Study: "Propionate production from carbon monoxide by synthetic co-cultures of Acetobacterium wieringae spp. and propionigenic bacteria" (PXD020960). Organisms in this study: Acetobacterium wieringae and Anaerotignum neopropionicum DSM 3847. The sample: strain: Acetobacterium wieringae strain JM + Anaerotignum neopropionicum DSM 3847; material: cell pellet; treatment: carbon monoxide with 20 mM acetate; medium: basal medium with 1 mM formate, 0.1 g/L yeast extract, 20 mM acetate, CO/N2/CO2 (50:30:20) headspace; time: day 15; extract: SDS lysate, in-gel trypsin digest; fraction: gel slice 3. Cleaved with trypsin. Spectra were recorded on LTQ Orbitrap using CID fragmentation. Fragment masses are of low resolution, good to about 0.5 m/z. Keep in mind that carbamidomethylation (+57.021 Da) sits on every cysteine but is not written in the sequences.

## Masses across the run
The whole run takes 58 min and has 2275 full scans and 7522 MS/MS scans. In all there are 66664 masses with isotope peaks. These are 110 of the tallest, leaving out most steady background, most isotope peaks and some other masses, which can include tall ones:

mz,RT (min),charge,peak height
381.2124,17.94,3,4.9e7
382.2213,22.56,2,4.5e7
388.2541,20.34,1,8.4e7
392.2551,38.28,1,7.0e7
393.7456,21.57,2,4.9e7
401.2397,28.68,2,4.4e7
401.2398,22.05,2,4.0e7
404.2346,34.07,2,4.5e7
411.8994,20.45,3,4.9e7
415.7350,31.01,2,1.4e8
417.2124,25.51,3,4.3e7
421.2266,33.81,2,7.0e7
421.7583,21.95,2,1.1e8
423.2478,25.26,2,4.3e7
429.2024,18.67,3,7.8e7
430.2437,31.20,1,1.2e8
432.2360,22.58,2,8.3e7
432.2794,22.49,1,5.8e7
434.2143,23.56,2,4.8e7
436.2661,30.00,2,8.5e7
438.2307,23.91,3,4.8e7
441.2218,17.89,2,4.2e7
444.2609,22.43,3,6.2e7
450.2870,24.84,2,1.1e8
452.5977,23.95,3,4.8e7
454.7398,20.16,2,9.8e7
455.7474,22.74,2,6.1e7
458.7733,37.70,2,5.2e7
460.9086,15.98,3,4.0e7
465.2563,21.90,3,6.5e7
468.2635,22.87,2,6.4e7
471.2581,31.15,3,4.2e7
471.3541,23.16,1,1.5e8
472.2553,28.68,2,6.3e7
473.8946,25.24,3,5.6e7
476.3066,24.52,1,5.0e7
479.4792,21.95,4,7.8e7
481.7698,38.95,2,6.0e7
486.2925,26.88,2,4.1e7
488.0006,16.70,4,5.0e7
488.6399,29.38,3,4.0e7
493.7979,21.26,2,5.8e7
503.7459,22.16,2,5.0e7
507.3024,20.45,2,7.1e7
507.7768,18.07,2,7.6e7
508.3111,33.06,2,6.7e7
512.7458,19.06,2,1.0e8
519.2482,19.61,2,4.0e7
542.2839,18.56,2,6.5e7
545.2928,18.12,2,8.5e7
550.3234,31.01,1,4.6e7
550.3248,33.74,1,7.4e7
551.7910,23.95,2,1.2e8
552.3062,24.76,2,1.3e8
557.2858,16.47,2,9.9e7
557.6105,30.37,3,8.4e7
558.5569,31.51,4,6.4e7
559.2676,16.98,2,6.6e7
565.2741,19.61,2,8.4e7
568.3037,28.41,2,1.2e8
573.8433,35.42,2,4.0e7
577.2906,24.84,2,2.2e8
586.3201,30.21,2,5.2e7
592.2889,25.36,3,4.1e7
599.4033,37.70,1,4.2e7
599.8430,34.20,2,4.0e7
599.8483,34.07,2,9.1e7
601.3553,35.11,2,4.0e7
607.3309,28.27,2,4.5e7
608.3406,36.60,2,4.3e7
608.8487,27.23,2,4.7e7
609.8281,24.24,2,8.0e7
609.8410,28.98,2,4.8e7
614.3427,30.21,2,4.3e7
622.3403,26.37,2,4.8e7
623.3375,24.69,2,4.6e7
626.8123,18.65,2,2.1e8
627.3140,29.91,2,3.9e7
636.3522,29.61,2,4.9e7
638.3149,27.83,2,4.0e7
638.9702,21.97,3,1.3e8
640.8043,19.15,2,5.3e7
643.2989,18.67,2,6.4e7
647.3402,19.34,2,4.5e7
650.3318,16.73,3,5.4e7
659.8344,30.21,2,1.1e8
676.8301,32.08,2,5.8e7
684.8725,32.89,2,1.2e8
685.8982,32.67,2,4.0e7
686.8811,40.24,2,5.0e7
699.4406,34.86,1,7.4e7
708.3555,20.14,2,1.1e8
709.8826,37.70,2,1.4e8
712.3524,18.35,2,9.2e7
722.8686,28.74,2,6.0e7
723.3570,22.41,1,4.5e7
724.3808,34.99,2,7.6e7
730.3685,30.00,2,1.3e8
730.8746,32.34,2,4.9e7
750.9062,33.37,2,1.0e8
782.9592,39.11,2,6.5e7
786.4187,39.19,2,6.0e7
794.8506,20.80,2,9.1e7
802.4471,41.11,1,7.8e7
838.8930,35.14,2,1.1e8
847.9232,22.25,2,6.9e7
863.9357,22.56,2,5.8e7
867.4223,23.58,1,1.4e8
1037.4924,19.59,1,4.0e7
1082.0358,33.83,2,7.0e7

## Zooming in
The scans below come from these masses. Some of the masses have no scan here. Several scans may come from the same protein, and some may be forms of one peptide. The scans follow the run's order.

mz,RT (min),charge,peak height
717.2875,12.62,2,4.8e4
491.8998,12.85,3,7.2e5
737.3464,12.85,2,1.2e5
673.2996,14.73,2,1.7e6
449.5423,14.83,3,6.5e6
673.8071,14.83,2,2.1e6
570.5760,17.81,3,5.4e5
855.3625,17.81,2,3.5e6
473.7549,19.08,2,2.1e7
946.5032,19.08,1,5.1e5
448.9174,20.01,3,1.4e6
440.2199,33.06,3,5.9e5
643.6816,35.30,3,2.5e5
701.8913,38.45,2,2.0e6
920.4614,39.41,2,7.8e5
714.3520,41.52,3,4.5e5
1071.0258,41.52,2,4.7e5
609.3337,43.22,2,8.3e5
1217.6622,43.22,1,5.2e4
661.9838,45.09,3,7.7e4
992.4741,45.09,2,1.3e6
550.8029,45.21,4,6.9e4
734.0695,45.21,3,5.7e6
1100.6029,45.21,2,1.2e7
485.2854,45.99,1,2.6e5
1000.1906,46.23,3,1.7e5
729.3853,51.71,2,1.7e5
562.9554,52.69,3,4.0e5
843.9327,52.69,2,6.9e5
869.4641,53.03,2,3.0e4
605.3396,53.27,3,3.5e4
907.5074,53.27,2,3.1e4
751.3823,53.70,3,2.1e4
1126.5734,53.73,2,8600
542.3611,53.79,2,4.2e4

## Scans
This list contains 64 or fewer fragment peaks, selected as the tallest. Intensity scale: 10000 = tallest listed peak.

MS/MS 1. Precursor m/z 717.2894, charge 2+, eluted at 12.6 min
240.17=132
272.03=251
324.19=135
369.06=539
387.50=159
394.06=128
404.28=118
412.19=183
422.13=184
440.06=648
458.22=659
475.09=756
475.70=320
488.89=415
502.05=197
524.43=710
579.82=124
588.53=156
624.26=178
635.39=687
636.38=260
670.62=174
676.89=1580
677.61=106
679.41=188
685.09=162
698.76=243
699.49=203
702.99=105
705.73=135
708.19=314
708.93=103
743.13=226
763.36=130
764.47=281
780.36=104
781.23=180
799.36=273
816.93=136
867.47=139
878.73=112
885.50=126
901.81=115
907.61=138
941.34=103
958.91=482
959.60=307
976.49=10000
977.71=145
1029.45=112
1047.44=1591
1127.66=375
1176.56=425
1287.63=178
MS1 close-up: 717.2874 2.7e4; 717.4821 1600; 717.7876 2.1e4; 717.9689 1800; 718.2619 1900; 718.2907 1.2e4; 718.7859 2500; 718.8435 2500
Proposed peptide: EGAEAPDECPACK
Probability: 0.99
Matched peaks: 475.09 (y(4)) | 635.39 (y(5)) | 764.47 (y(6)) | 976.49 (y(8)) | 488.89 (y(8)++) | 1047.44 (y(9)) | 524.43 (y(9)++) | 1176.56 (y(10)) | 799.36 (b(8)) | 1127.66 (b(11)) | 369.06 (b(4)-H2O) | 636.38 (y(5) 13C)

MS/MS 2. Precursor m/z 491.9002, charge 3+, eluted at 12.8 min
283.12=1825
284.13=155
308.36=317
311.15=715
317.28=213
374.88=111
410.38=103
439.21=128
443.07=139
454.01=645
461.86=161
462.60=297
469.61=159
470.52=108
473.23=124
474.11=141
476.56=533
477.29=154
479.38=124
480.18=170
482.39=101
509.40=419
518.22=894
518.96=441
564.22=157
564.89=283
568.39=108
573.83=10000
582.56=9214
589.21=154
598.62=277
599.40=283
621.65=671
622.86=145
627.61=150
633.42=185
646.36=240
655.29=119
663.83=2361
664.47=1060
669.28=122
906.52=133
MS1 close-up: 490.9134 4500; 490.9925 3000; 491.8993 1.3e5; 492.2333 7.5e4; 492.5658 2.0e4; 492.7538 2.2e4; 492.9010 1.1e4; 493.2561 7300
Proposed peptide: FYQESADEQTKK
Probability: 0.99
Matched peaks: 317.28 (y(5)++) | 454.01 (y(8)++) | 518.22 (y(9)++) | 582.56 (y(10)++) | 663.83 (y(11)++) | 311.15 (b(2)) | 664.47 (b(11)++) | 509.40 (y(9)-H2O++) | 283.12 (a(2))

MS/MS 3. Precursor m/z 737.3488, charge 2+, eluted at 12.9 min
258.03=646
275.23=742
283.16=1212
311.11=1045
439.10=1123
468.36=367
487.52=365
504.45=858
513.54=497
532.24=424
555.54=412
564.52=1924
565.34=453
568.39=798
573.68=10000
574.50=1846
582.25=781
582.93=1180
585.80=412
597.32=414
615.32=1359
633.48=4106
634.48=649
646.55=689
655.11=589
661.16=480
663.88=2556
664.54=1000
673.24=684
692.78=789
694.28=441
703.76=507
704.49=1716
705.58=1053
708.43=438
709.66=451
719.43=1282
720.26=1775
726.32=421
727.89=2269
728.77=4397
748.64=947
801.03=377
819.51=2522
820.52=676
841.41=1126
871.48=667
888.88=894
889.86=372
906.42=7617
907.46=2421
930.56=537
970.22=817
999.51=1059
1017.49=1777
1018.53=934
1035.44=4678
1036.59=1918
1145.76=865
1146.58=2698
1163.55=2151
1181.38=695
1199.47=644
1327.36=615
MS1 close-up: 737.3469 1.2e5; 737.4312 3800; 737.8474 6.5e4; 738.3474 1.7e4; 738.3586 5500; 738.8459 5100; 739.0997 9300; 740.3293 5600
Same neutral mass as scan 2, in a different charge state and at about the same time. The peaks in common include that scan's b(2), y(10)++ and y(11)++.
Proposed peptide: FYQESADEQTKK
Probability: 0.99
Matched peaks: 275.23 (y(2)) | 504.45 (y(4)) | 633.48 (y(5)) | 819.51 (y(7)) | 906.42 (y(8)) | 1035.44 (y(9)) | 1163.55 (y(10)) | 582.25 (y(10)++) | 663.88 (y(11)++) | 311.11 (b(2)) | 439.10 (b(3)) | 568.39 (b(4)) | 726.32 (b(6)) | 841.41 (b(7)) | 970.22 (b(8)) | 1199.47 (b(10)) | 258.03 (y(2)-NH3) | 615.32 (y(5)-H2O) | 1017.49 (y(9)-H2O) | 1146.58 (y(10)-NH3) | 708.43 (b(6)-H2O) | 1181.38 (b(10)-H2O) | 283.16 (a(2)) | 728.77 (prec-H2O++) | 634.48 (y(5) 13C) | 820.52 (y(7) 13C) | 907.46 (y(8) 13C) | 1018.53 (y(9)-H2O 13C) | 1036.59 (y(9) 13C)

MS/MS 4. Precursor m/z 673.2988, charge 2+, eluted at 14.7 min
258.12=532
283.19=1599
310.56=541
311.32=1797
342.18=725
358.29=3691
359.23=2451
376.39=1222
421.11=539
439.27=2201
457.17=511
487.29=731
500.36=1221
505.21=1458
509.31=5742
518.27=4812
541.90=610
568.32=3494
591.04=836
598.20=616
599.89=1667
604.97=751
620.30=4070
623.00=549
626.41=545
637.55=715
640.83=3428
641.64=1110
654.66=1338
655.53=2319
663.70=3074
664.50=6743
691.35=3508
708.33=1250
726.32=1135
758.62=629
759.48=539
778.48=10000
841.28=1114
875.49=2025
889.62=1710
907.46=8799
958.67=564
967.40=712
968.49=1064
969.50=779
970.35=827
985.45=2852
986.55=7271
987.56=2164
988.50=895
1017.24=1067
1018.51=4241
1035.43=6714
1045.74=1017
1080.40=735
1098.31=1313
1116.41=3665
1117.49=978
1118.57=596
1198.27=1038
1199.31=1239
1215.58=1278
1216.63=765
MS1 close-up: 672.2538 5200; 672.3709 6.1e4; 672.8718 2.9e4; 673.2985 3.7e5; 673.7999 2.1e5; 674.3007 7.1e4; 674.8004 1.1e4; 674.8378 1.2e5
Against scan 2, this peptide measures about 128.10 Da lighter. Recurring here: that scan's b(2). Moved by the same mass, divided by the ion's charge: scan 2's y(10)++ to 518.27 (y(9)++ here), y(11)++ to 599.89 (y(10)++ here).
Proposed peptide: FYQESADEQTK
Probability: 0.99
Matched peaks: 376.39 (y(3)) | 505.21 (y(4)) | 620.30 (y(5)) | 691.35 (y(6)) | 778.48 (y(7)) | 907.46 (y(8)) | 1035.43 (y(9)) | 518.27 (y(9)++) | 599.89 (y(10)++) | 311.32 (b(2)) | 439.27 (b(3)) | 568.32 (b(4)) | 655.53 (b(5)) | 726.32 (b(6)) | 841.28 (b(7)) | 970.35 (b(8)) | 1098.31 (b(9)) | 1199.31 (b(10)) | 487.29 (y(4)-H2O) | 591.04 (y(10)-H2O++) | 421.11 (b(3)-H2O) | 708.33 (b(6)-H2O) | 1080.40 (b(9)-H2O) | 283.19 (a(2)) | 664.50 (prec-H2O++)

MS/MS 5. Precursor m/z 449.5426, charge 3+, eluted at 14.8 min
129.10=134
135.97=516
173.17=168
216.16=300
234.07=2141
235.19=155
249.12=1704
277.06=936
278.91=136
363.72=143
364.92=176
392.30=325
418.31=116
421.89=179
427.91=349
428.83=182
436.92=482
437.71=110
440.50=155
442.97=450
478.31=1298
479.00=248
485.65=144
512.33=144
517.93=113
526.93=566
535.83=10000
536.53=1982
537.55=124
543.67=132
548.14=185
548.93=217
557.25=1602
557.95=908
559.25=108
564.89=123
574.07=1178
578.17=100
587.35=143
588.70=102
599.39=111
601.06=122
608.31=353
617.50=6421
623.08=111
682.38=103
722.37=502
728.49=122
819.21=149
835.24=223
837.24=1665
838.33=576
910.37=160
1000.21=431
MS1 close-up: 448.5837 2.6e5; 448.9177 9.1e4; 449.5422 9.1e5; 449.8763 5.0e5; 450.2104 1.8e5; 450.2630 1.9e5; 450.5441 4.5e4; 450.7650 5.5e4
Proposed peptide: LYDGEKEYDSK
Probability: 0.99
Matched peaks: 234.07 (y(2)) | 478.31 (y(8)++) | 535.83 (y(9)++) | 617.50 (y(10)++) | 277.06 (b(2)) | 392.30 (b(3)) | 835.24 (b(7)) | 557.25 (b(9)++) | 216.16 (y(2)-H2O) | 608.31 (y(10)-H2O++) | 249.12 (a(2)) | 135.97 (immonium Y)

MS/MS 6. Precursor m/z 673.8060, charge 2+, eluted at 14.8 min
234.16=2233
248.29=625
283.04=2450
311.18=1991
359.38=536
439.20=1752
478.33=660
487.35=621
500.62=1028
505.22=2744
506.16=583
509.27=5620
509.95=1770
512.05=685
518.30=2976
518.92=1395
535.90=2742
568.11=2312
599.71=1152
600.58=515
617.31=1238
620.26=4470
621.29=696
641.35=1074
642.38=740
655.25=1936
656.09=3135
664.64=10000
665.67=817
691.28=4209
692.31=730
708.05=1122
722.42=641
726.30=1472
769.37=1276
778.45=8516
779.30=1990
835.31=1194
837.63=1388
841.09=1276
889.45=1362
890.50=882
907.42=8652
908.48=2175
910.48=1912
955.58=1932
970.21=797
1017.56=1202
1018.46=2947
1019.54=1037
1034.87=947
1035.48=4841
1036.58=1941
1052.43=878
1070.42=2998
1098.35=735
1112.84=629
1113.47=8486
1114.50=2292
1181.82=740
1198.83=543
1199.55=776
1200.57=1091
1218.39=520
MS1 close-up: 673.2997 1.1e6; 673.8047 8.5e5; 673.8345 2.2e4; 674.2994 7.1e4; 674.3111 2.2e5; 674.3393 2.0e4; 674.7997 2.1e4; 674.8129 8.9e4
The same neutral mass as scan 5, in a different charge state and at about the same time. Shared peaks include that scan's b(7), y(2), y(8)++, y(9)++ and y(10)++.
Proposed peptide: LYDGEKEYDSK
Probability: 0.95
Matched peaks: 234.16 (y(2)) | 512.05 (y(4)) | 641.35 (y(5)) | 769.37 (y(6)) | 955.58 (y(8)) | 478.33 (y(8)++) | 1070.42 (y(9)) | 535.90 (y(9)++) | 617.31 (y(10)++) | 835.31 (b(7)) | 1113.47 (b(9)) | 1200.57 (b(10)) | 1052.43 (y(9)-H2O) | 664.64 (prec-H2O++) | 1114.50 (b(9) 13C)

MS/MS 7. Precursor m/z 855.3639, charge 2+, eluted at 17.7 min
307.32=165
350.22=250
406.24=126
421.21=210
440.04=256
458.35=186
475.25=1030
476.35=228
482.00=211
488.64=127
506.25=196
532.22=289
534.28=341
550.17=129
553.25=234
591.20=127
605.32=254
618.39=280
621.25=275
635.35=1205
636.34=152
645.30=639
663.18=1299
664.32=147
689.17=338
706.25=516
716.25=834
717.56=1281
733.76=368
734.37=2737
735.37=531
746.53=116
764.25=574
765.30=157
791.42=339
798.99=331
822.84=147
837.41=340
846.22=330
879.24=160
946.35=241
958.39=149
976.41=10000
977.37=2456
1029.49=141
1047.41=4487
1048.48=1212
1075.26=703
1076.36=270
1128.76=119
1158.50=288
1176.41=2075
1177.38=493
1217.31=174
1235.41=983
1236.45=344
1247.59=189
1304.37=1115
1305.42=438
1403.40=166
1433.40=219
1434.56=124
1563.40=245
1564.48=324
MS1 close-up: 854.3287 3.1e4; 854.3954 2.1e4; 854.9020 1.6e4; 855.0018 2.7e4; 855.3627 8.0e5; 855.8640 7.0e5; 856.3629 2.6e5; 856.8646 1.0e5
Relative to scan 1, this peptide measures about 276.15 Da heavier. Recurring here: scan 1's y(4), y(6), y(8), y(9) and y(10). Shifted by that mass: scan 1's b(8) to 1075.26 (b(10) here).
Proposed peptide: IYEGAEAPDECPACK
Probability: 0.99
Matched peaks: 475.25 (y(4)) | 764.25 (y(6)) | 440.04 (y(7)++) | 976.41 (y(8)) | 1047.41 (y(9)) | 1176.41 (y(10)) | 1304.37 (y(12)) | 1433.40 (y(13)) | 717.56 (y(13)++) | 798.99 (y(14)++) | 534.28 (b(5)) | 663.18 (b(6)) | 734.37 (b(7)) | 946.35 (b(9)) | 1075.26 (b(10)) | 1235.41 (b(11)) | 1563.40 (b(14)) | 1158.50 (y(10)-H2O) | 645.30 (b(6)-H2O) | 716.25 (b(7)-H2O) | 706.25 (a(7)) | 635.35 (y(5) or a(6)) | 476.35 (y(4) 13C) | 664.32 (b(6) 13C) | 735.37 (b(7) 13C) | 765.30 (y(6) 13C) | 977.37 (y(8) 13C) | 1048.48 (y(9) 13C) | 1076.36 (b(10) 13C) | 1177.38 (y(10) 13C) | 1236.45 (b(11) 13C) | 1305.42 (y(12) 13C) | 1434.56 (y(13) 13C)

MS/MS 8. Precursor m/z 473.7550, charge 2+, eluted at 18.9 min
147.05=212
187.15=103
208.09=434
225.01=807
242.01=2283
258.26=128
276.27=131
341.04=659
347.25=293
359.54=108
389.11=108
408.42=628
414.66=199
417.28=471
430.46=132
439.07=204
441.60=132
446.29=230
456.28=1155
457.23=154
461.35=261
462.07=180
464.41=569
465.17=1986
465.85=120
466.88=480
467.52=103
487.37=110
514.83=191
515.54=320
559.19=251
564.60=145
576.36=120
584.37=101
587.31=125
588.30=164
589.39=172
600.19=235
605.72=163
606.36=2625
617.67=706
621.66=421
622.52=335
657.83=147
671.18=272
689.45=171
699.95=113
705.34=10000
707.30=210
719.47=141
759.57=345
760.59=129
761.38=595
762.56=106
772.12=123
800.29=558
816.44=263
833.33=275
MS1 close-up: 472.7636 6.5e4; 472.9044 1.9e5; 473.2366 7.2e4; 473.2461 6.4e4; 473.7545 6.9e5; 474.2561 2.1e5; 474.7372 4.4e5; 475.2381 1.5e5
Proposed peptide: LQVCVAEK
Probability: 0.99
Matched peaks: 147.05 (y(1)) | 347.25 (y(3)) | 446.29 (y(4)) | 606.36 (y(5)) | 705.34 (y(6)) | 833.33 (y(7)) | 417.28 (y(7)++) | 242.01 (b(2)) | 341.04 (b(3)) | 600.19 (b(5)) | 671.18 (b(6)) | 800.29 (b(7)) | 816.44 (y(7)-NH3) | 225.01 (b(2)-NH3)

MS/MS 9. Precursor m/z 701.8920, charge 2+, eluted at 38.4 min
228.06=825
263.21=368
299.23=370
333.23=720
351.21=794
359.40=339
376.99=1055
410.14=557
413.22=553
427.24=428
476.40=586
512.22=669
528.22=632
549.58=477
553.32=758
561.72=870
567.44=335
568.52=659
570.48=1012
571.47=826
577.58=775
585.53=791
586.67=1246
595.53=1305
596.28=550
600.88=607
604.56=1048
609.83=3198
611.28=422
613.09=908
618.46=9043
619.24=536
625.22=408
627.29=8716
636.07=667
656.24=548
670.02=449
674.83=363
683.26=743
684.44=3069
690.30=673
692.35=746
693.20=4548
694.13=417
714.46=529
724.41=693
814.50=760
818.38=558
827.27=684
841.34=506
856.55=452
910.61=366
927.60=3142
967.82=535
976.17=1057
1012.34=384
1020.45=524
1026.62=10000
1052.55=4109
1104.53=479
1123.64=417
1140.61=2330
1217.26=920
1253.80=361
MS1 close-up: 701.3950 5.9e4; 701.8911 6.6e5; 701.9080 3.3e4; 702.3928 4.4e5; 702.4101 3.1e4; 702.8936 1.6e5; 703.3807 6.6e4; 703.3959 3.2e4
Proposed peptide: GKLQGTQTLVNLM
Probability: 0.99
Matched peaks: 263.21 (y(2)) | 376.99 (y(3)) | 476.40 (y(4)) | 690.30 (y(6)) | 818.38 (y(7)) | 1104.53 (y(10)) | 299.23 (b(3)) | 427.24 (b(4)) | 814.50 (b(8)) | 927.60 (b(9)) | 1026.62 (b(10)) | 1140.61 (b(11)) | 1253.80 (b(12)) | 627.29 (b(12)++) | 410.14 (b(4)-NH3) | 567.44 (b(6)-H2O) | 910.61 (b(9)-NH3) | 1123.64 (b(11)-NH3) | 693.20 (prec-H2O++)

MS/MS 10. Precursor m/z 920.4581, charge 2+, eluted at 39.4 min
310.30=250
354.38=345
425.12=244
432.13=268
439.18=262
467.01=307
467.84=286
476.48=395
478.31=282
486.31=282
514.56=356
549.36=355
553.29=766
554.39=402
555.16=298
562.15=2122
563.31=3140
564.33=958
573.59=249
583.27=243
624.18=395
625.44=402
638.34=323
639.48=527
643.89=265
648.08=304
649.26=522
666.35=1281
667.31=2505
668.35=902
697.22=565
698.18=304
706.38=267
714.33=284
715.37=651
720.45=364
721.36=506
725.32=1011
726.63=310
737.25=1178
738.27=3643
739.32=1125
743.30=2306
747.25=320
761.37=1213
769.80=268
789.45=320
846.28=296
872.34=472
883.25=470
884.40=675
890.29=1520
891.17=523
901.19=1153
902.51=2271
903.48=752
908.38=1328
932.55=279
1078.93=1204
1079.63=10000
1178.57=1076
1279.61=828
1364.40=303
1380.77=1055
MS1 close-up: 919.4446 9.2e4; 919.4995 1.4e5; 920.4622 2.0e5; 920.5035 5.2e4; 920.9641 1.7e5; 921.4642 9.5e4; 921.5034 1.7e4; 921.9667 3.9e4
Proposed peptide: FAQITTVFPEDDTLSR
Probability: 0.99
Matched peaks: 706.38 (y(6)) | 932.55 (y(8)) | 1079.63 (y(9)) | 1178.57 (y(10)) | 1279.61 (y(11)) | 1380.77 (y(12)) | 761.37 (b(7)) | 908.38 (b(8)) | 738.27 (y(13)-H2O++) | 743.30 (b(7)-H2O) | 890.29 (b(8)-H2O) | 432.13 (a(4)) | 891.17 (b(8)-H2O 13C)

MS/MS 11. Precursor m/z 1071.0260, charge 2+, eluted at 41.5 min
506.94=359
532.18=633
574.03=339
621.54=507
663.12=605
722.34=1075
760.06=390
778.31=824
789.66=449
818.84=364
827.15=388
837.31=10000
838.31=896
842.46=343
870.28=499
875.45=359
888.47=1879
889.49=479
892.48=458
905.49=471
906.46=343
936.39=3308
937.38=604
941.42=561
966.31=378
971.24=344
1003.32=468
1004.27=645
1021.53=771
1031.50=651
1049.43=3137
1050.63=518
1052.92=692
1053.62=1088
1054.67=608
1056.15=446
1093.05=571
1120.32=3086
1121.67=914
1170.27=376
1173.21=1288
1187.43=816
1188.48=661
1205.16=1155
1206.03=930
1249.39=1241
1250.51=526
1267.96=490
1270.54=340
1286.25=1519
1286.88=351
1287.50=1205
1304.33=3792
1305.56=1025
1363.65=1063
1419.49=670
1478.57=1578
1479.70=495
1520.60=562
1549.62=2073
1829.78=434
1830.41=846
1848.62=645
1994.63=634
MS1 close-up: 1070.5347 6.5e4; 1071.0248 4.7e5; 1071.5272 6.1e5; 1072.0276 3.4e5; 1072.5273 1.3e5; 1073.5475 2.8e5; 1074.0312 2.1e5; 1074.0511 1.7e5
Proposed peptide: ISYDLADNEALVDTNNVFK
Probability: 0.99
Matched peaks: 722.34 (y(6)) | 837.31 (y(7)) | 936.39 (y(8)) | 1049.43 (y(9)) | 1120.32 (y(10)) | 1249.39 (y(11)) | 1363.65 (y(12)) | 1478.57 (y(13)) | 1549.62 (y(14)) | 663.12 (b(6)) | 778.31 (b(7)) | 892.48 (b(8)) | 1021.53 (b(9)) | 1304.33 (b(12)) | 1419.49 (b(13)) | 1520.60 (b(14)) | 1994.63 (b(18)) | 1031.50 (y(9)-H2O) | 574.03 (b(5)-H2O) | 760.06 (b(7)-H2O) | 875.45 (b(8)-NH3) | 1003.32 (b(9)-H2O) | 1004.27 (b(9)-NH3) | 1187.43 (b(11)-H2O) | 1829.78 (b(17)-H2O) | 838.31 (y(7) 13C) | 937.38 (y(8) 13C) | 1250.51 (y(11) 13C) | 1479.70 (y(13) 13C)

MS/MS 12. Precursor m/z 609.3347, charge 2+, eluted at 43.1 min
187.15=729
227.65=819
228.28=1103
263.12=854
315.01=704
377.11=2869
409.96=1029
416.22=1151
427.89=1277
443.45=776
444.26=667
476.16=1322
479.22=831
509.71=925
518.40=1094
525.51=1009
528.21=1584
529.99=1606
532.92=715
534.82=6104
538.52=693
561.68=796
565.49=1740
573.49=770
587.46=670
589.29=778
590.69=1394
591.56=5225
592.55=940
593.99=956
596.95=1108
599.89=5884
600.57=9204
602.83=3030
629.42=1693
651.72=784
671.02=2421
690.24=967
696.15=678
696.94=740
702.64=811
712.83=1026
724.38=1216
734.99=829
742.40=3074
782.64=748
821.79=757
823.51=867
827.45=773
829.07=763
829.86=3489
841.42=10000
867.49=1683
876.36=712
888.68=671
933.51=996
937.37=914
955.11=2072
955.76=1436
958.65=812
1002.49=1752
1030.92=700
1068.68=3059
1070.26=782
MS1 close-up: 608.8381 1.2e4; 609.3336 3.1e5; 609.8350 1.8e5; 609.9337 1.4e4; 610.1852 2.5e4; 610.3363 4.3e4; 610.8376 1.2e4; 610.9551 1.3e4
Against scan 9, the neutral mass is about 185.11 Da lighter. Recurring here: scan 9's y(2), y(3), y(4) and y(6). Moved by the same mass: scan 9's b(8) to 629.42 (b(6) here), b(9) to 742.40 (b(7) here), b(10) to 841.42 (b(8) here), b(12) to 1068.68 (b(10) here).
Proposed peptide: LQGTQTLVNLM
Probability: 0.99
Matched peaks: 263.12 (y(2)) | 377.11 (y(3)) | 476.16 (y(4)) | 589.29 (y(5)) | 690.24 (y(6)) | 528.21 (b(5)) | 629.42 (b(6)) | 742.40 (b(7)) | 841.42 (b(8)) | 1068.68 (b(10)) | 724.38 (b(7)-H2O) | 823.51 (b(8)-H2O) | 937.37 (b(9)-H2O) | 600.57 (prec-H2O++)

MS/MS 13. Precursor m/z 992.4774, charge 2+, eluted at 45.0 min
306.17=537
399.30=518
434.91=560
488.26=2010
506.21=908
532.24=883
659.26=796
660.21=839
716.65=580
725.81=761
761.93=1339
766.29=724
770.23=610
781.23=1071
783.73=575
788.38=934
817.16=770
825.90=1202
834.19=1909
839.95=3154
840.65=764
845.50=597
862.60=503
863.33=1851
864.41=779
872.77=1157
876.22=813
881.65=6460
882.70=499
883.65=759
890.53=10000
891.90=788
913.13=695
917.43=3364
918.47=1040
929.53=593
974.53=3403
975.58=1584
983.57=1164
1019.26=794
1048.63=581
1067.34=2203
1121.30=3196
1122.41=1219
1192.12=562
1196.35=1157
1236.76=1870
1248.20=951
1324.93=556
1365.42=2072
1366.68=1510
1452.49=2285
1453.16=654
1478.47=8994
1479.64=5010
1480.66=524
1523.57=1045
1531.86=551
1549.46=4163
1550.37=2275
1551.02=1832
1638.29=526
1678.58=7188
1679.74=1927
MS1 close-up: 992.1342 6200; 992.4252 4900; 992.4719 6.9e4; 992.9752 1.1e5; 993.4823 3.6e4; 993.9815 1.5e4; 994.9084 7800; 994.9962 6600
Proposed peptide: FAEIAKQEGFDEIAETW
Probability: 0.99
Matched peaks: 306.17 (y(2)) | 434.91 (y(3)) | 506.21 (y(4)) | 863.33 (y(7)) | 1067.34 (y(9)) | 1196.35 (y(10)) | 1452.49 (y(12)) | 1523.57 (y(13)) | 532.24 (b(5)) | 660.21 (b(6)) | 788.38 (b(7)) | 917.43 (b(8)) | 974.53 (b(9)) | 1121.30 (b(10)) | 1365.42 (b(12)) | 1478.47 (b(13)) | 1549.46 (b(14)) | 1678.58 (b(15)) | 839.95 (b(15)++) | 890.53 (b(16)++) | 770.23 (b(7)-H2O) | 983.57 (prec-H2O++) | 864.41 (y(7) 13C) | 918.47 (b(8) 13C) | 975.58 (b(9) 13C) | 1122.41 (b(10) 13C) | 1479.64 (b(13) 13C) | 1550.37 (b(14) 13C) | 1679.74 (b(15) 13C)

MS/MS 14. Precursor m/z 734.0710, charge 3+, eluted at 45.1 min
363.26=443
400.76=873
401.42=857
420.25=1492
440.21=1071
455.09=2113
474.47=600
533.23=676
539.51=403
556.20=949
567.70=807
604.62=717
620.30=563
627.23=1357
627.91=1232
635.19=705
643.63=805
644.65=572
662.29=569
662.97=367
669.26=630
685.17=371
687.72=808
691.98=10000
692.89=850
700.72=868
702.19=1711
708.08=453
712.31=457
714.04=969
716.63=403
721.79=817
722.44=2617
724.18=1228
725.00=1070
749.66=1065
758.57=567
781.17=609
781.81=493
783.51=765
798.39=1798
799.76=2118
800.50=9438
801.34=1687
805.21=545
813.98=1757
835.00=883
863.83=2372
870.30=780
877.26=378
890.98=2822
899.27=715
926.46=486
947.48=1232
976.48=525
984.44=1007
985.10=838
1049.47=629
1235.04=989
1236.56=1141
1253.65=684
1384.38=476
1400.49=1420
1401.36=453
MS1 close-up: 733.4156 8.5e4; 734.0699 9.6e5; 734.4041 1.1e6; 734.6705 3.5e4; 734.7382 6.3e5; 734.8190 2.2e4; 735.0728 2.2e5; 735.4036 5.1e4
Proposed peptide: TLGNAVEIPVSATFPVALGDTK
Probability: 0.90
Matched peaks: 363.26 (y(3)) | 420.25 (y(4)) | 533.23 (y(5)) | 800.50 (y(8)) | 400.76 (y(8)++) | 947.48 (y(9)) | 474.47 (y(9)++) | 702.19 (y(14)++) | 758.57 (y(15)++) | 556.20 (b(6)) | 685.17 (b(7)) | 798.39 (b(8)) | 1253.65 (b(13)) | 627.23 (b(13)++) | 700.72 (b(14)++) | 890.98 (b(18)++) | 813.98 (y(16)-H2O++) | 984.44 (y(20)-H2O++) | 440.21 (b(5)-NH3) | 976.48 (b(10)-H2O) | 567.70 (b(12)-H2O++) | 691.98 (b(14)-H2O++) | 749.66 (b(15)++ or y(15)-H2O++) | 801.34 (y(8) 13C)

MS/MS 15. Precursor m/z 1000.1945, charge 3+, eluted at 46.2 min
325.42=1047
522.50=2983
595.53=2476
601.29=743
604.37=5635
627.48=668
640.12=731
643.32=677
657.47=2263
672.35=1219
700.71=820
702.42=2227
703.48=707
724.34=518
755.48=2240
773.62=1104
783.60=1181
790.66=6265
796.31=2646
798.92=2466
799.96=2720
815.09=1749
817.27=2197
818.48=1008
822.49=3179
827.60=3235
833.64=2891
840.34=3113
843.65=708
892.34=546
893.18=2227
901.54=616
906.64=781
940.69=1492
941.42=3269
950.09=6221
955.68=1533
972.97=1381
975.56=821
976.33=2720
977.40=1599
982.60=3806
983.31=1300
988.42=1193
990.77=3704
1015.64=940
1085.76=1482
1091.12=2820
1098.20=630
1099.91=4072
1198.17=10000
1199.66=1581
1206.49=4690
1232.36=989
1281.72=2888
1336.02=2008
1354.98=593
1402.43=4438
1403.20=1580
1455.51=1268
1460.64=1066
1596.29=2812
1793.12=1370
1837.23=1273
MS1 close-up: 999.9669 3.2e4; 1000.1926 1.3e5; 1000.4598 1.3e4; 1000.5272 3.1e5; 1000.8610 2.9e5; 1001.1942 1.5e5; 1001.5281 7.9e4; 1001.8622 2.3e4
Proposed peptide: HIAANEYTLGNAVEIPVSATFPVALGDTK
Probability: 0.75
Matched peaks: 604.37 (y(6)) | 799.96 (y(8)) | 1206.49 (y(12)) | 1402.43 (y(14)) | 822.49 (y(16)++) | 940.69 (b(18)++) | 976.33 (b(19)++) | 1099.91 (b(21)++) | 1198.17 (b(23)++) | 798.92 (b(15)++ or b(7))

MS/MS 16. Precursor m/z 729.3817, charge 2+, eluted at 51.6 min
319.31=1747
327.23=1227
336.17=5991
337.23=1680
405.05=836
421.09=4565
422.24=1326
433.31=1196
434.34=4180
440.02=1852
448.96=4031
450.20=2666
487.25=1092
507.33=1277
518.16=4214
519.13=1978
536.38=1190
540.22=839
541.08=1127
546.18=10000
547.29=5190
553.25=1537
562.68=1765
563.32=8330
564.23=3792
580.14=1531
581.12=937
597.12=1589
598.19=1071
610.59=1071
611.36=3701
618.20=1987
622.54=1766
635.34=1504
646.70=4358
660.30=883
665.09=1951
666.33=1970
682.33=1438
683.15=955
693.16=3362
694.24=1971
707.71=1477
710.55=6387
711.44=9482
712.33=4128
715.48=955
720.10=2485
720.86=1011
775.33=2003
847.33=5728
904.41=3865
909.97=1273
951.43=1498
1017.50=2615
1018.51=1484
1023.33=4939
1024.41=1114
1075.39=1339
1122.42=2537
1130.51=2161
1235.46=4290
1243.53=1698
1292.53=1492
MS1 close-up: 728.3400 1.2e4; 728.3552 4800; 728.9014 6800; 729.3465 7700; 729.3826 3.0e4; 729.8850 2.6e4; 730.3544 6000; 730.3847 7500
Proposed peptide: VLGIDLDPQGNLGF
Probability: 0.99
Matched peaks: 336.17 (y(3)) | 450.20 (y(4)) | 507.33 (y(5)) | 635.34 (y(6)) | 847.33 (y(8)) | 1075.39 (y(10)) | 611.36 (b(6)) | 951.43 (b(9)) | 1122.42 (b(11)) | 1292.53 (b(13)) | 618.20 (y(6)-NH3)

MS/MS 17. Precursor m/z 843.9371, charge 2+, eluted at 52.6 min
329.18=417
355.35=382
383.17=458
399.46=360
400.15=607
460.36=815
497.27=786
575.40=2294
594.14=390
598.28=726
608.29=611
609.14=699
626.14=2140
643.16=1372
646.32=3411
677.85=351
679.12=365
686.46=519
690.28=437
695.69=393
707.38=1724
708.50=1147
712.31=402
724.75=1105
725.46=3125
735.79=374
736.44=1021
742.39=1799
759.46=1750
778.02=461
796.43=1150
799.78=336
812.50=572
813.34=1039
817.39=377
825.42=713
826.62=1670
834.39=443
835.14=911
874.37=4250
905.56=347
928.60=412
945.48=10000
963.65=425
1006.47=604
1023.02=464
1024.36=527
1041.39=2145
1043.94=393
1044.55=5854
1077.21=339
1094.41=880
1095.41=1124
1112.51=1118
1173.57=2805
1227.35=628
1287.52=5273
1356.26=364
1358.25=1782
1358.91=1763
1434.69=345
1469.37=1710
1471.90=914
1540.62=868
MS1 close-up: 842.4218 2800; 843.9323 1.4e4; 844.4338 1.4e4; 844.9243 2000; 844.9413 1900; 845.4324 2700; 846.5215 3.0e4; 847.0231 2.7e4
Proposed peptide: TNLANEVADLADEIAK
Probability: 0.99
Matched peaks: 460.36 (y(4)) | 575.40 (y(5)) | 646.32 (y(6)) | 759.46 (y(7)) | 874.37 (y(8)) | 945.48 (y(9)) | 1044.55 (y(10)) | 1173.57 (y(11)) | 1287.52 (y(12)) | 1358.91 (y(13)) | 1471.90 (y(14)) | 736.44 (y(14)++) | 329.18 (b(3)) | 400.15 (b(4)) | 643.16 (b(6)) | 742.39 (b(7)) | 813.34 (b(8)) | 1041.39 (b(10)) | 1112.51 (b(11)) | 1540.62 (b(15)) | 383.17 (b(4)-NH3) | 497.27 (b(5)-NH3) | 626.14 (b(6)-NH3) | 725.46 (b(7)-NH3) | 796.43 (b(8)-NH3) | 1024.36 (b(10)-NH3) | 1094.41 (b(11)-H2O) | 1095.41 (b(11)-NH3) | 835.14 (prec-H2O++)

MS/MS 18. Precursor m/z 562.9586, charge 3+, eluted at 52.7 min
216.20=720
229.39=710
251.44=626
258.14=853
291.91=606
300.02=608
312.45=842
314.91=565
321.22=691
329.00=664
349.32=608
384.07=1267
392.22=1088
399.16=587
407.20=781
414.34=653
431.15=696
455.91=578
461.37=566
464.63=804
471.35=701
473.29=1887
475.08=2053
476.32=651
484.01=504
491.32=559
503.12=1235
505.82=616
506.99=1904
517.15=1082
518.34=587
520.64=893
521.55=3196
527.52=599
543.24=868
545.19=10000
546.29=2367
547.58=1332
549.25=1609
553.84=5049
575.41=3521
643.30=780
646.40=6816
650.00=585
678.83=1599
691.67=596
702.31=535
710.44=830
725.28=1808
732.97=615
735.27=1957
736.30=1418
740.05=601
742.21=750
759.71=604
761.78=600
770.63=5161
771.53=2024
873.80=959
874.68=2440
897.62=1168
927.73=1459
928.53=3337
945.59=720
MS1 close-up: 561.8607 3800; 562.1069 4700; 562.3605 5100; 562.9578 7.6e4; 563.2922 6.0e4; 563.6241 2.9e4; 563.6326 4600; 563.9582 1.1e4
The same neutral mass as scan 17, in a different charge state and at about the same time. The peaks in common include scan 17's b(6), y(5), y(6), y(8) and y(9).
Proposed peptide: TNLANEVADLADEIAK
Probability: 0.99
Matched peaks: 575.41 (y(5)) | 646.40 (y(6)) | 874.68 (y(8)) | 945.59 (y(9)) | 473.29 (y(9)++) | 216.20 (b(2)) | 643.30 (b(6)) | 928.53 (b(9)) | 521.55 (b(10)++) | 678.83 (b(13)++) | 735.27 (b(14)++) | 770.63 (b(15)++)

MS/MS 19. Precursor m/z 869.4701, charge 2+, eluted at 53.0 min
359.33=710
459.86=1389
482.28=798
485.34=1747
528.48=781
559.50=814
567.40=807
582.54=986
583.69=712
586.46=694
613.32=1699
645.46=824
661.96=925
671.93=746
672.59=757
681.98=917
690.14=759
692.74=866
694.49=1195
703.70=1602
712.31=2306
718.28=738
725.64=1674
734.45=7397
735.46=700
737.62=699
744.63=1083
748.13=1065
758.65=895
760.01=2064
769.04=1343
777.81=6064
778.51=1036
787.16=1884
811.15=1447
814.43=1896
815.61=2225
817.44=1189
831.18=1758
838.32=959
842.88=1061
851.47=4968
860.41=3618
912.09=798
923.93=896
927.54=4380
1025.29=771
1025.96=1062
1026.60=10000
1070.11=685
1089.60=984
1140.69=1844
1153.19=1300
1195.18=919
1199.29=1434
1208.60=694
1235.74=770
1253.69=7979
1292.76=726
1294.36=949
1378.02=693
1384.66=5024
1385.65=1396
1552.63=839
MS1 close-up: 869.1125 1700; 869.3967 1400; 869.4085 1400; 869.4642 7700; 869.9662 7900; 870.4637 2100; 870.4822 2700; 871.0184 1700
Compared with scan 9, this peptide measures about 335.16 Da heavier. Shared peaks include scan 9's b(8), b(9), b(10), b(11) and b(12). Shifted by that mass: scan 9's y(3) to 712.31 (y(6) here).
Proposed peptide: GKLQGTQTLVNLMTSF
Probability: 0.99
Matched peaks: 485.34 (y(4)) | 712.31 (y(6)) | 814.43 (b(8)) | 927.54 (b(9)) | 1026.60 (b(10)) | 1140.69 (b(11)) | 1253.69 (b(12)) | 1384.66 (b(13)) | 787.16 (b(15)++) | 567.40 (b(6)-H2O) | 1235.74 (b(12)-H2O) | 860.41 (prec-H2O++) | 1385.65 (b(13) 13C)

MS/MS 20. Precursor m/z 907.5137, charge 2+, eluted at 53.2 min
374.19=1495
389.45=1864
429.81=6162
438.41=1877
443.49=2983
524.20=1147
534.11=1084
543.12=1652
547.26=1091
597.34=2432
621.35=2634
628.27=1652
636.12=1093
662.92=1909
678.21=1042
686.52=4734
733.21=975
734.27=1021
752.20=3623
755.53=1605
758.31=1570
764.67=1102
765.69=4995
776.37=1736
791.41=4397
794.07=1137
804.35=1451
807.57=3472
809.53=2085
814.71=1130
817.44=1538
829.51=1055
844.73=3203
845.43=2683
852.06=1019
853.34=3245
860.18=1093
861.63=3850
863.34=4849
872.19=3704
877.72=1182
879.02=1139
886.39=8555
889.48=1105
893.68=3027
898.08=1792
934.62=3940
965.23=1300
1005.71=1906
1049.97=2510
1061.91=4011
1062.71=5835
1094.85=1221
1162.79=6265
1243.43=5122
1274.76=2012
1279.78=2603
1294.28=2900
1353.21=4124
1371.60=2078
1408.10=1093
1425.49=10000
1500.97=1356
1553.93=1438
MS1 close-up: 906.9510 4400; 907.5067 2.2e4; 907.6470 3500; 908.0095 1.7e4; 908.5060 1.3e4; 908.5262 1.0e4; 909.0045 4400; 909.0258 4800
Proposed peptide: SIIEPLVGAGLDFIQNK
Probability: 0.99
Matched peaks: 389.45 (y(3)) | 764.67 (y(6)) | 877.72 (y(7)) | 934.62 (y(8)) | 1005.71 (y(9)) | 1062.71 (y(10)) | 1274.76 (y(12)) | 686.52 (y(13)++) | 1500.97 (y(14)) | 807.57 (y(15)++) | 443.49 (b(4)) | 809.53 (b(8)) | 1553.93 (b(15))

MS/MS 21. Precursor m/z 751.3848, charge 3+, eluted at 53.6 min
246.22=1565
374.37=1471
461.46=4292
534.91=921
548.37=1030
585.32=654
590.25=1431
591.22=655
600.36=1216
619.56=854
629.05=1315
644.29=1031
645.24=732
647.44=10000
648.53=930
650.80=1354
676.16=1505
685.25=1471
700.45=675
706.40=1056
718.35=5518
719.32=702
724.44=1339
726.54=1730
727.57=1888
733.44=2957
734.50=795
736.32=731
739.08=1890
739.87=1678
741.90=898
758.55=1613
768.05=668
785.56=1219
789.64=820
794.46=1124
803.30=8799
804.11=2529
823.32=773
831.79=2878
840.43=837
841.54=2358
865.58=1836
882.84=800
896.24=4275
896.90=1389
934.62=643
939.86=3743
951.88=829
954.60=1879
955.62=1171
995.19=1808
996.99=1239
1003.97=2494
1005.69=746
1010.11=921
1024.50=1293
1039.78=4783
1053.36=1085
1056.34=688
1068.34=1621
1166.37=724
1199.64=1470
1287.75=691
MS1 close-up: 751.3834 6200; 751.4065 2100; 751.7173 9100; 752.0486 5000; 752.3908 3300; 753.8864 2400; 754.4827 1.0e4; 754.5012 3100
Proposed peptide: LQGTQTLVNLMTSFAGESQAR
Probability: 0.99
Matched peaks: 246.22 (y(2)) | 374.37 (y(3)) | 461.46 (y(4)) | 590.25 (y(5)) | 647.44 (y(6)) | 718.35 (y(7)) | 865.58 (y(8)) | 706.40 (y(13)++) | 841.54 (b(8)) | 534.91 (b(10)++) | 1199.64 (b(11)) | 600.36 (b(11)++) | 650.80 (b(12)++) | 768.05 (b(14)++) | 803.30 (b(15)++) | 896.24 (b(17)++) | 939.86 (b(18)++) | 1003.97 (b(19)++) | 1039.78 (b(20)++) | 700.45 (y(7)-H2O) | 934.62 (y(9)-H2O) | 724.44 (b(7)-H2O) | 794.46 (b(15)-H2O++) | 995.19 (b(19)-H2O++) | 591.22 (y(5) 13C) | 648.53 (y(6) 13C) | 719.32 (y(7) 13C)

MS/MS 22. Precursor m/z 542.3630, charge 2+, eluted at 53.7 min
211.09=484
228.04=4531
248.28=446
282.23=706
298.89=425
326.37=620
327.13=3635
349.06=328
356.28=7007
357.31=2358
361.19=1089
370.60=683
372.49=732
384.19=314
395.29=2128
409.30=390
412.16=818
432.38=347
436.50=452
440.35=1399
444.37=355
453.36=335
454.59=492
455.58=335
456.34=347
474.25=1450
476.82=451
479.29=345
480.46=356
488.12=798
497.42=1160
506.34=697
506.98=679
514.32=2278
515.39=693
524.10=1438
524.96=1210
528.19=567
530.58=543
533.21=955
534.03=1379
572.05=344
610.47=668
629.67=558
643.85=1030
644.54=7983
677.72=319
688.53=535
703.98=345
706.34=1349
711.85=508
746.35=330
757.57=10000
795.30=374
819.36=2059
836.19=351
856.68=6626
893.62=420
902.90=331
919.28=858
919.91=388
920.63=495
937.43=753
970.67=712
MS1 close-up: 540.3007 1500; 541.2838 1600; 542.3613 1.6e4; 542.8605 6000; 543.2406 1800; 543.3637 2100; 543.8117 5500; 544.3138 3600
Proposed peptide: LNVLGLLLTK
Probability: 0.99
Matched peaks: 248.28 (y(2)) | 361.19 (y(3)) | 474.25 (y(4)) | 644.54 (y(6)) | 757.57 (y(7)) | 856.68 (y(8)) | 970.67 (y(9)) | 228.04 (b(2)) | 327.13 (b(3)) | 440.35 (b(4)) | 497.42 (b(5)) | 610.47 (b(6)) | 456.34 (y(4)-H2O) | 211.09 (b(2)-NH3) | 479.29 (b(5)-H2O) | 706.34 (b(7)-NH3) | 920.63 (b(9)-NH3) | 412.16 (a(4)) | 533.21 (prec-H2O++)

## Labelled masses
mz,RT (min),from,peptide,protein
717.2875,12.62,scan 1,EGAEAPDECPACK,rbr1
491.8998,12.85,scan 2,FYQESADEQTKK,Putative trifunctional 2-polyprenylphenol hydroxylase/glutamate synthase subunit beta/ferritin domain-containing protein (A0A1F2PEJ5)
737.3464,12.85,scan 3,FYQESADEQTKK,Putative trifunctional 2-polyprenylphenol hydroxylase/glutamate synthase subunit beta/ferritin domain-containing protein (A0A1F2PEJ5)
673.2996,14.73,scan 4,FYQESADEQTK,Putative trifunctional 2-polyprenylphenol hydroxylase/glutamate synthase subunit beta/ferritin domain-containing protein (A0A1F2PEJ5)
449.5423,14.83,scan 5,LYDGEKEYDSK,HesA/MoeB/ThiF family protein (A0A5D0WUV9)
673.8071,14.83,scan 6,LYDGEKEYDSK,HesA/MoeB/ThiF family protein (A0A5D0WUV9)
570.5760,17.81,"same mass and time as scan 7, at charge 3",IYEGAEAPDECPACK,rbr1
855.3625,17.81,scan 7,IYEGAEAPDECPACK,rbr1
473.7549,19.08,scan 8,LQVCVAEK,rbr1
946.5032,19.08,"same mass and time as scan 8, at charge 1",LQVCVAEK,rbr1
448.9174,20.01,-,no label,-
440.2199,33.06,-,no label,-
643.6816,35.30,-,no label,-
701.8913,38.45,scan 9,GKLQGTQTLVNLM,rbr1
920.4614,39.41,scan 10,FAQITTVFPEDDTLSR,HesA/MoeB/ThiF family protein (A0A5D0WUV9)
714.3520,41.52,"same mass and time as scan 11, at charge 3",ISYDLADNEALVDTNNVFK,Putative trifunctional 2-polyprenylphenol hydroxylase/glutamate synthase subunit beta/ferritin domain-containing protein (A0A1F2PEJ5)
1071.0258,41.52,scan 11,ISYDLADNEALVDTNNVFK,Putative trifunctional 2-polyprenylphenol hydroxylase/glutamate synthase subunit beta/ferritin domain-containing protein (A0A1F2PEJ5)
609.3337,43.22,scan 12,LQGTQTLVNLM,rbr1
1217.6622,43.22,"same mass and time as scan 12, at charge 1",LQGTQTLVNLM,rbr1
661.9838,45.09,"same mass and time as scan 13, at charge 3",FAEIAKQEGFDEIAETW,rbr1
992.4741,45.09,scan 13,FAEIAKQEGFDEIAETW,rbr1
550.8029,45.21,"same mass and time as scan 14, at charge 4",TLGNAVEIPVSATFPVALGDTK,rbr1
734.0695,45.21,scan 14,TLGNAVEIPVSATFPVALGDTK,rbr1
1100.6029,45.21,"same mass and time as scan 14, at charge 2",TLGNAVEIPVSATFPVALGDTK,rbr1
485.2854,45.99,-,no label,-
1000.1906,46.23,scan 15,HIAANEYTLGNAVEIPVSATFPVALGDTK (uncertain),"rbr1, if the peptide is right"
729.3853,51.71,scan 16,VLGIDLDPQGNLGF,Sporulation initiation inhibitor protein Soj (A0A136WJ40)
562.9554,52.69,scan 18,TNLANEVADLADEIAK,Sporulation initiation inhibitor protein Soj (A0A136WJ40)
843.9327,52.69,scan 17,TNLANEVADLADEIAK,Sporulation initiation inhibitor protein Soj (A0A136WJ40)
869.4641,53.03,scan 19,GKLQGTQTLVNLMTSF,rbr1
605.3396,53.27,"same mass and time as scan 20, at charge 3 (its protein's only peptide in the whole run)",SIIEPLVGAGLDFIQNK,DOD-type homing endonuclease domain-containing protein (A0A136WGG9) (rests on one peptide)
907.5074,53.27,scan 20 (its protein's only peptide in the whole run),SIIEPLVGAGLDFIQNK,DOD-type homing endonuclease domain-containing protein (A0A136WGG9) (rests on one peptide)
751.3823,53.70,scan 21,LQGTQTLVNLMTSFAGESQAR,rbr1
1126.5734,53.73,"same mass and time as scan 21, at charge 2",LQGTQTLVNLMTSFAGESQAR,rbr1
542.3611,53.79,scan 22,LNVLGLLLTK,Sporulation initiation inhibitor protein Soj (A0A136WJ40)

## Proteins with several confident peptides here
- Scans 1, 7, 8, 9, 12, 13, 14, 19 and 21: 9 peptides of Rubrerythrin family protein (rbr1, A0A1F2PEE8, Acetobacterium wieringae). These scans cover residues 2-24, 70-91, 112-136 and 171-185 of its 198 residues. Scan 15 may belong here too.
- Scans 2, 3, 4 and 11: 3 peptides of Putative trifunctional 2-polyprenylphenol hydroxylase/glutamate synthase subunit beta/ferritin domain-containing protein (ACWI_31590, A0A1F2PEJ5, Acetobacterium wieringae). These scans cover residues 61-79 and 115-126 of its 167 residues.
- Scans 5, 6 and 10: 2 peptides of HesA/MoeB/ThiF family protein (FXB42_00230, A0A5D0WUV9, Acetobacterium wieringae). These scans cover residues 148-174 of its 224 residues.
- Scans 16, 17, 18 and 22: 3 peptides of Sporulation initiation inhibitor protein Soj (soj_2, A0A136WJ40, Anaerotignum neopropionicum). These scans cover residues 34-47, 172-181 and 186-201 of its 262 residues.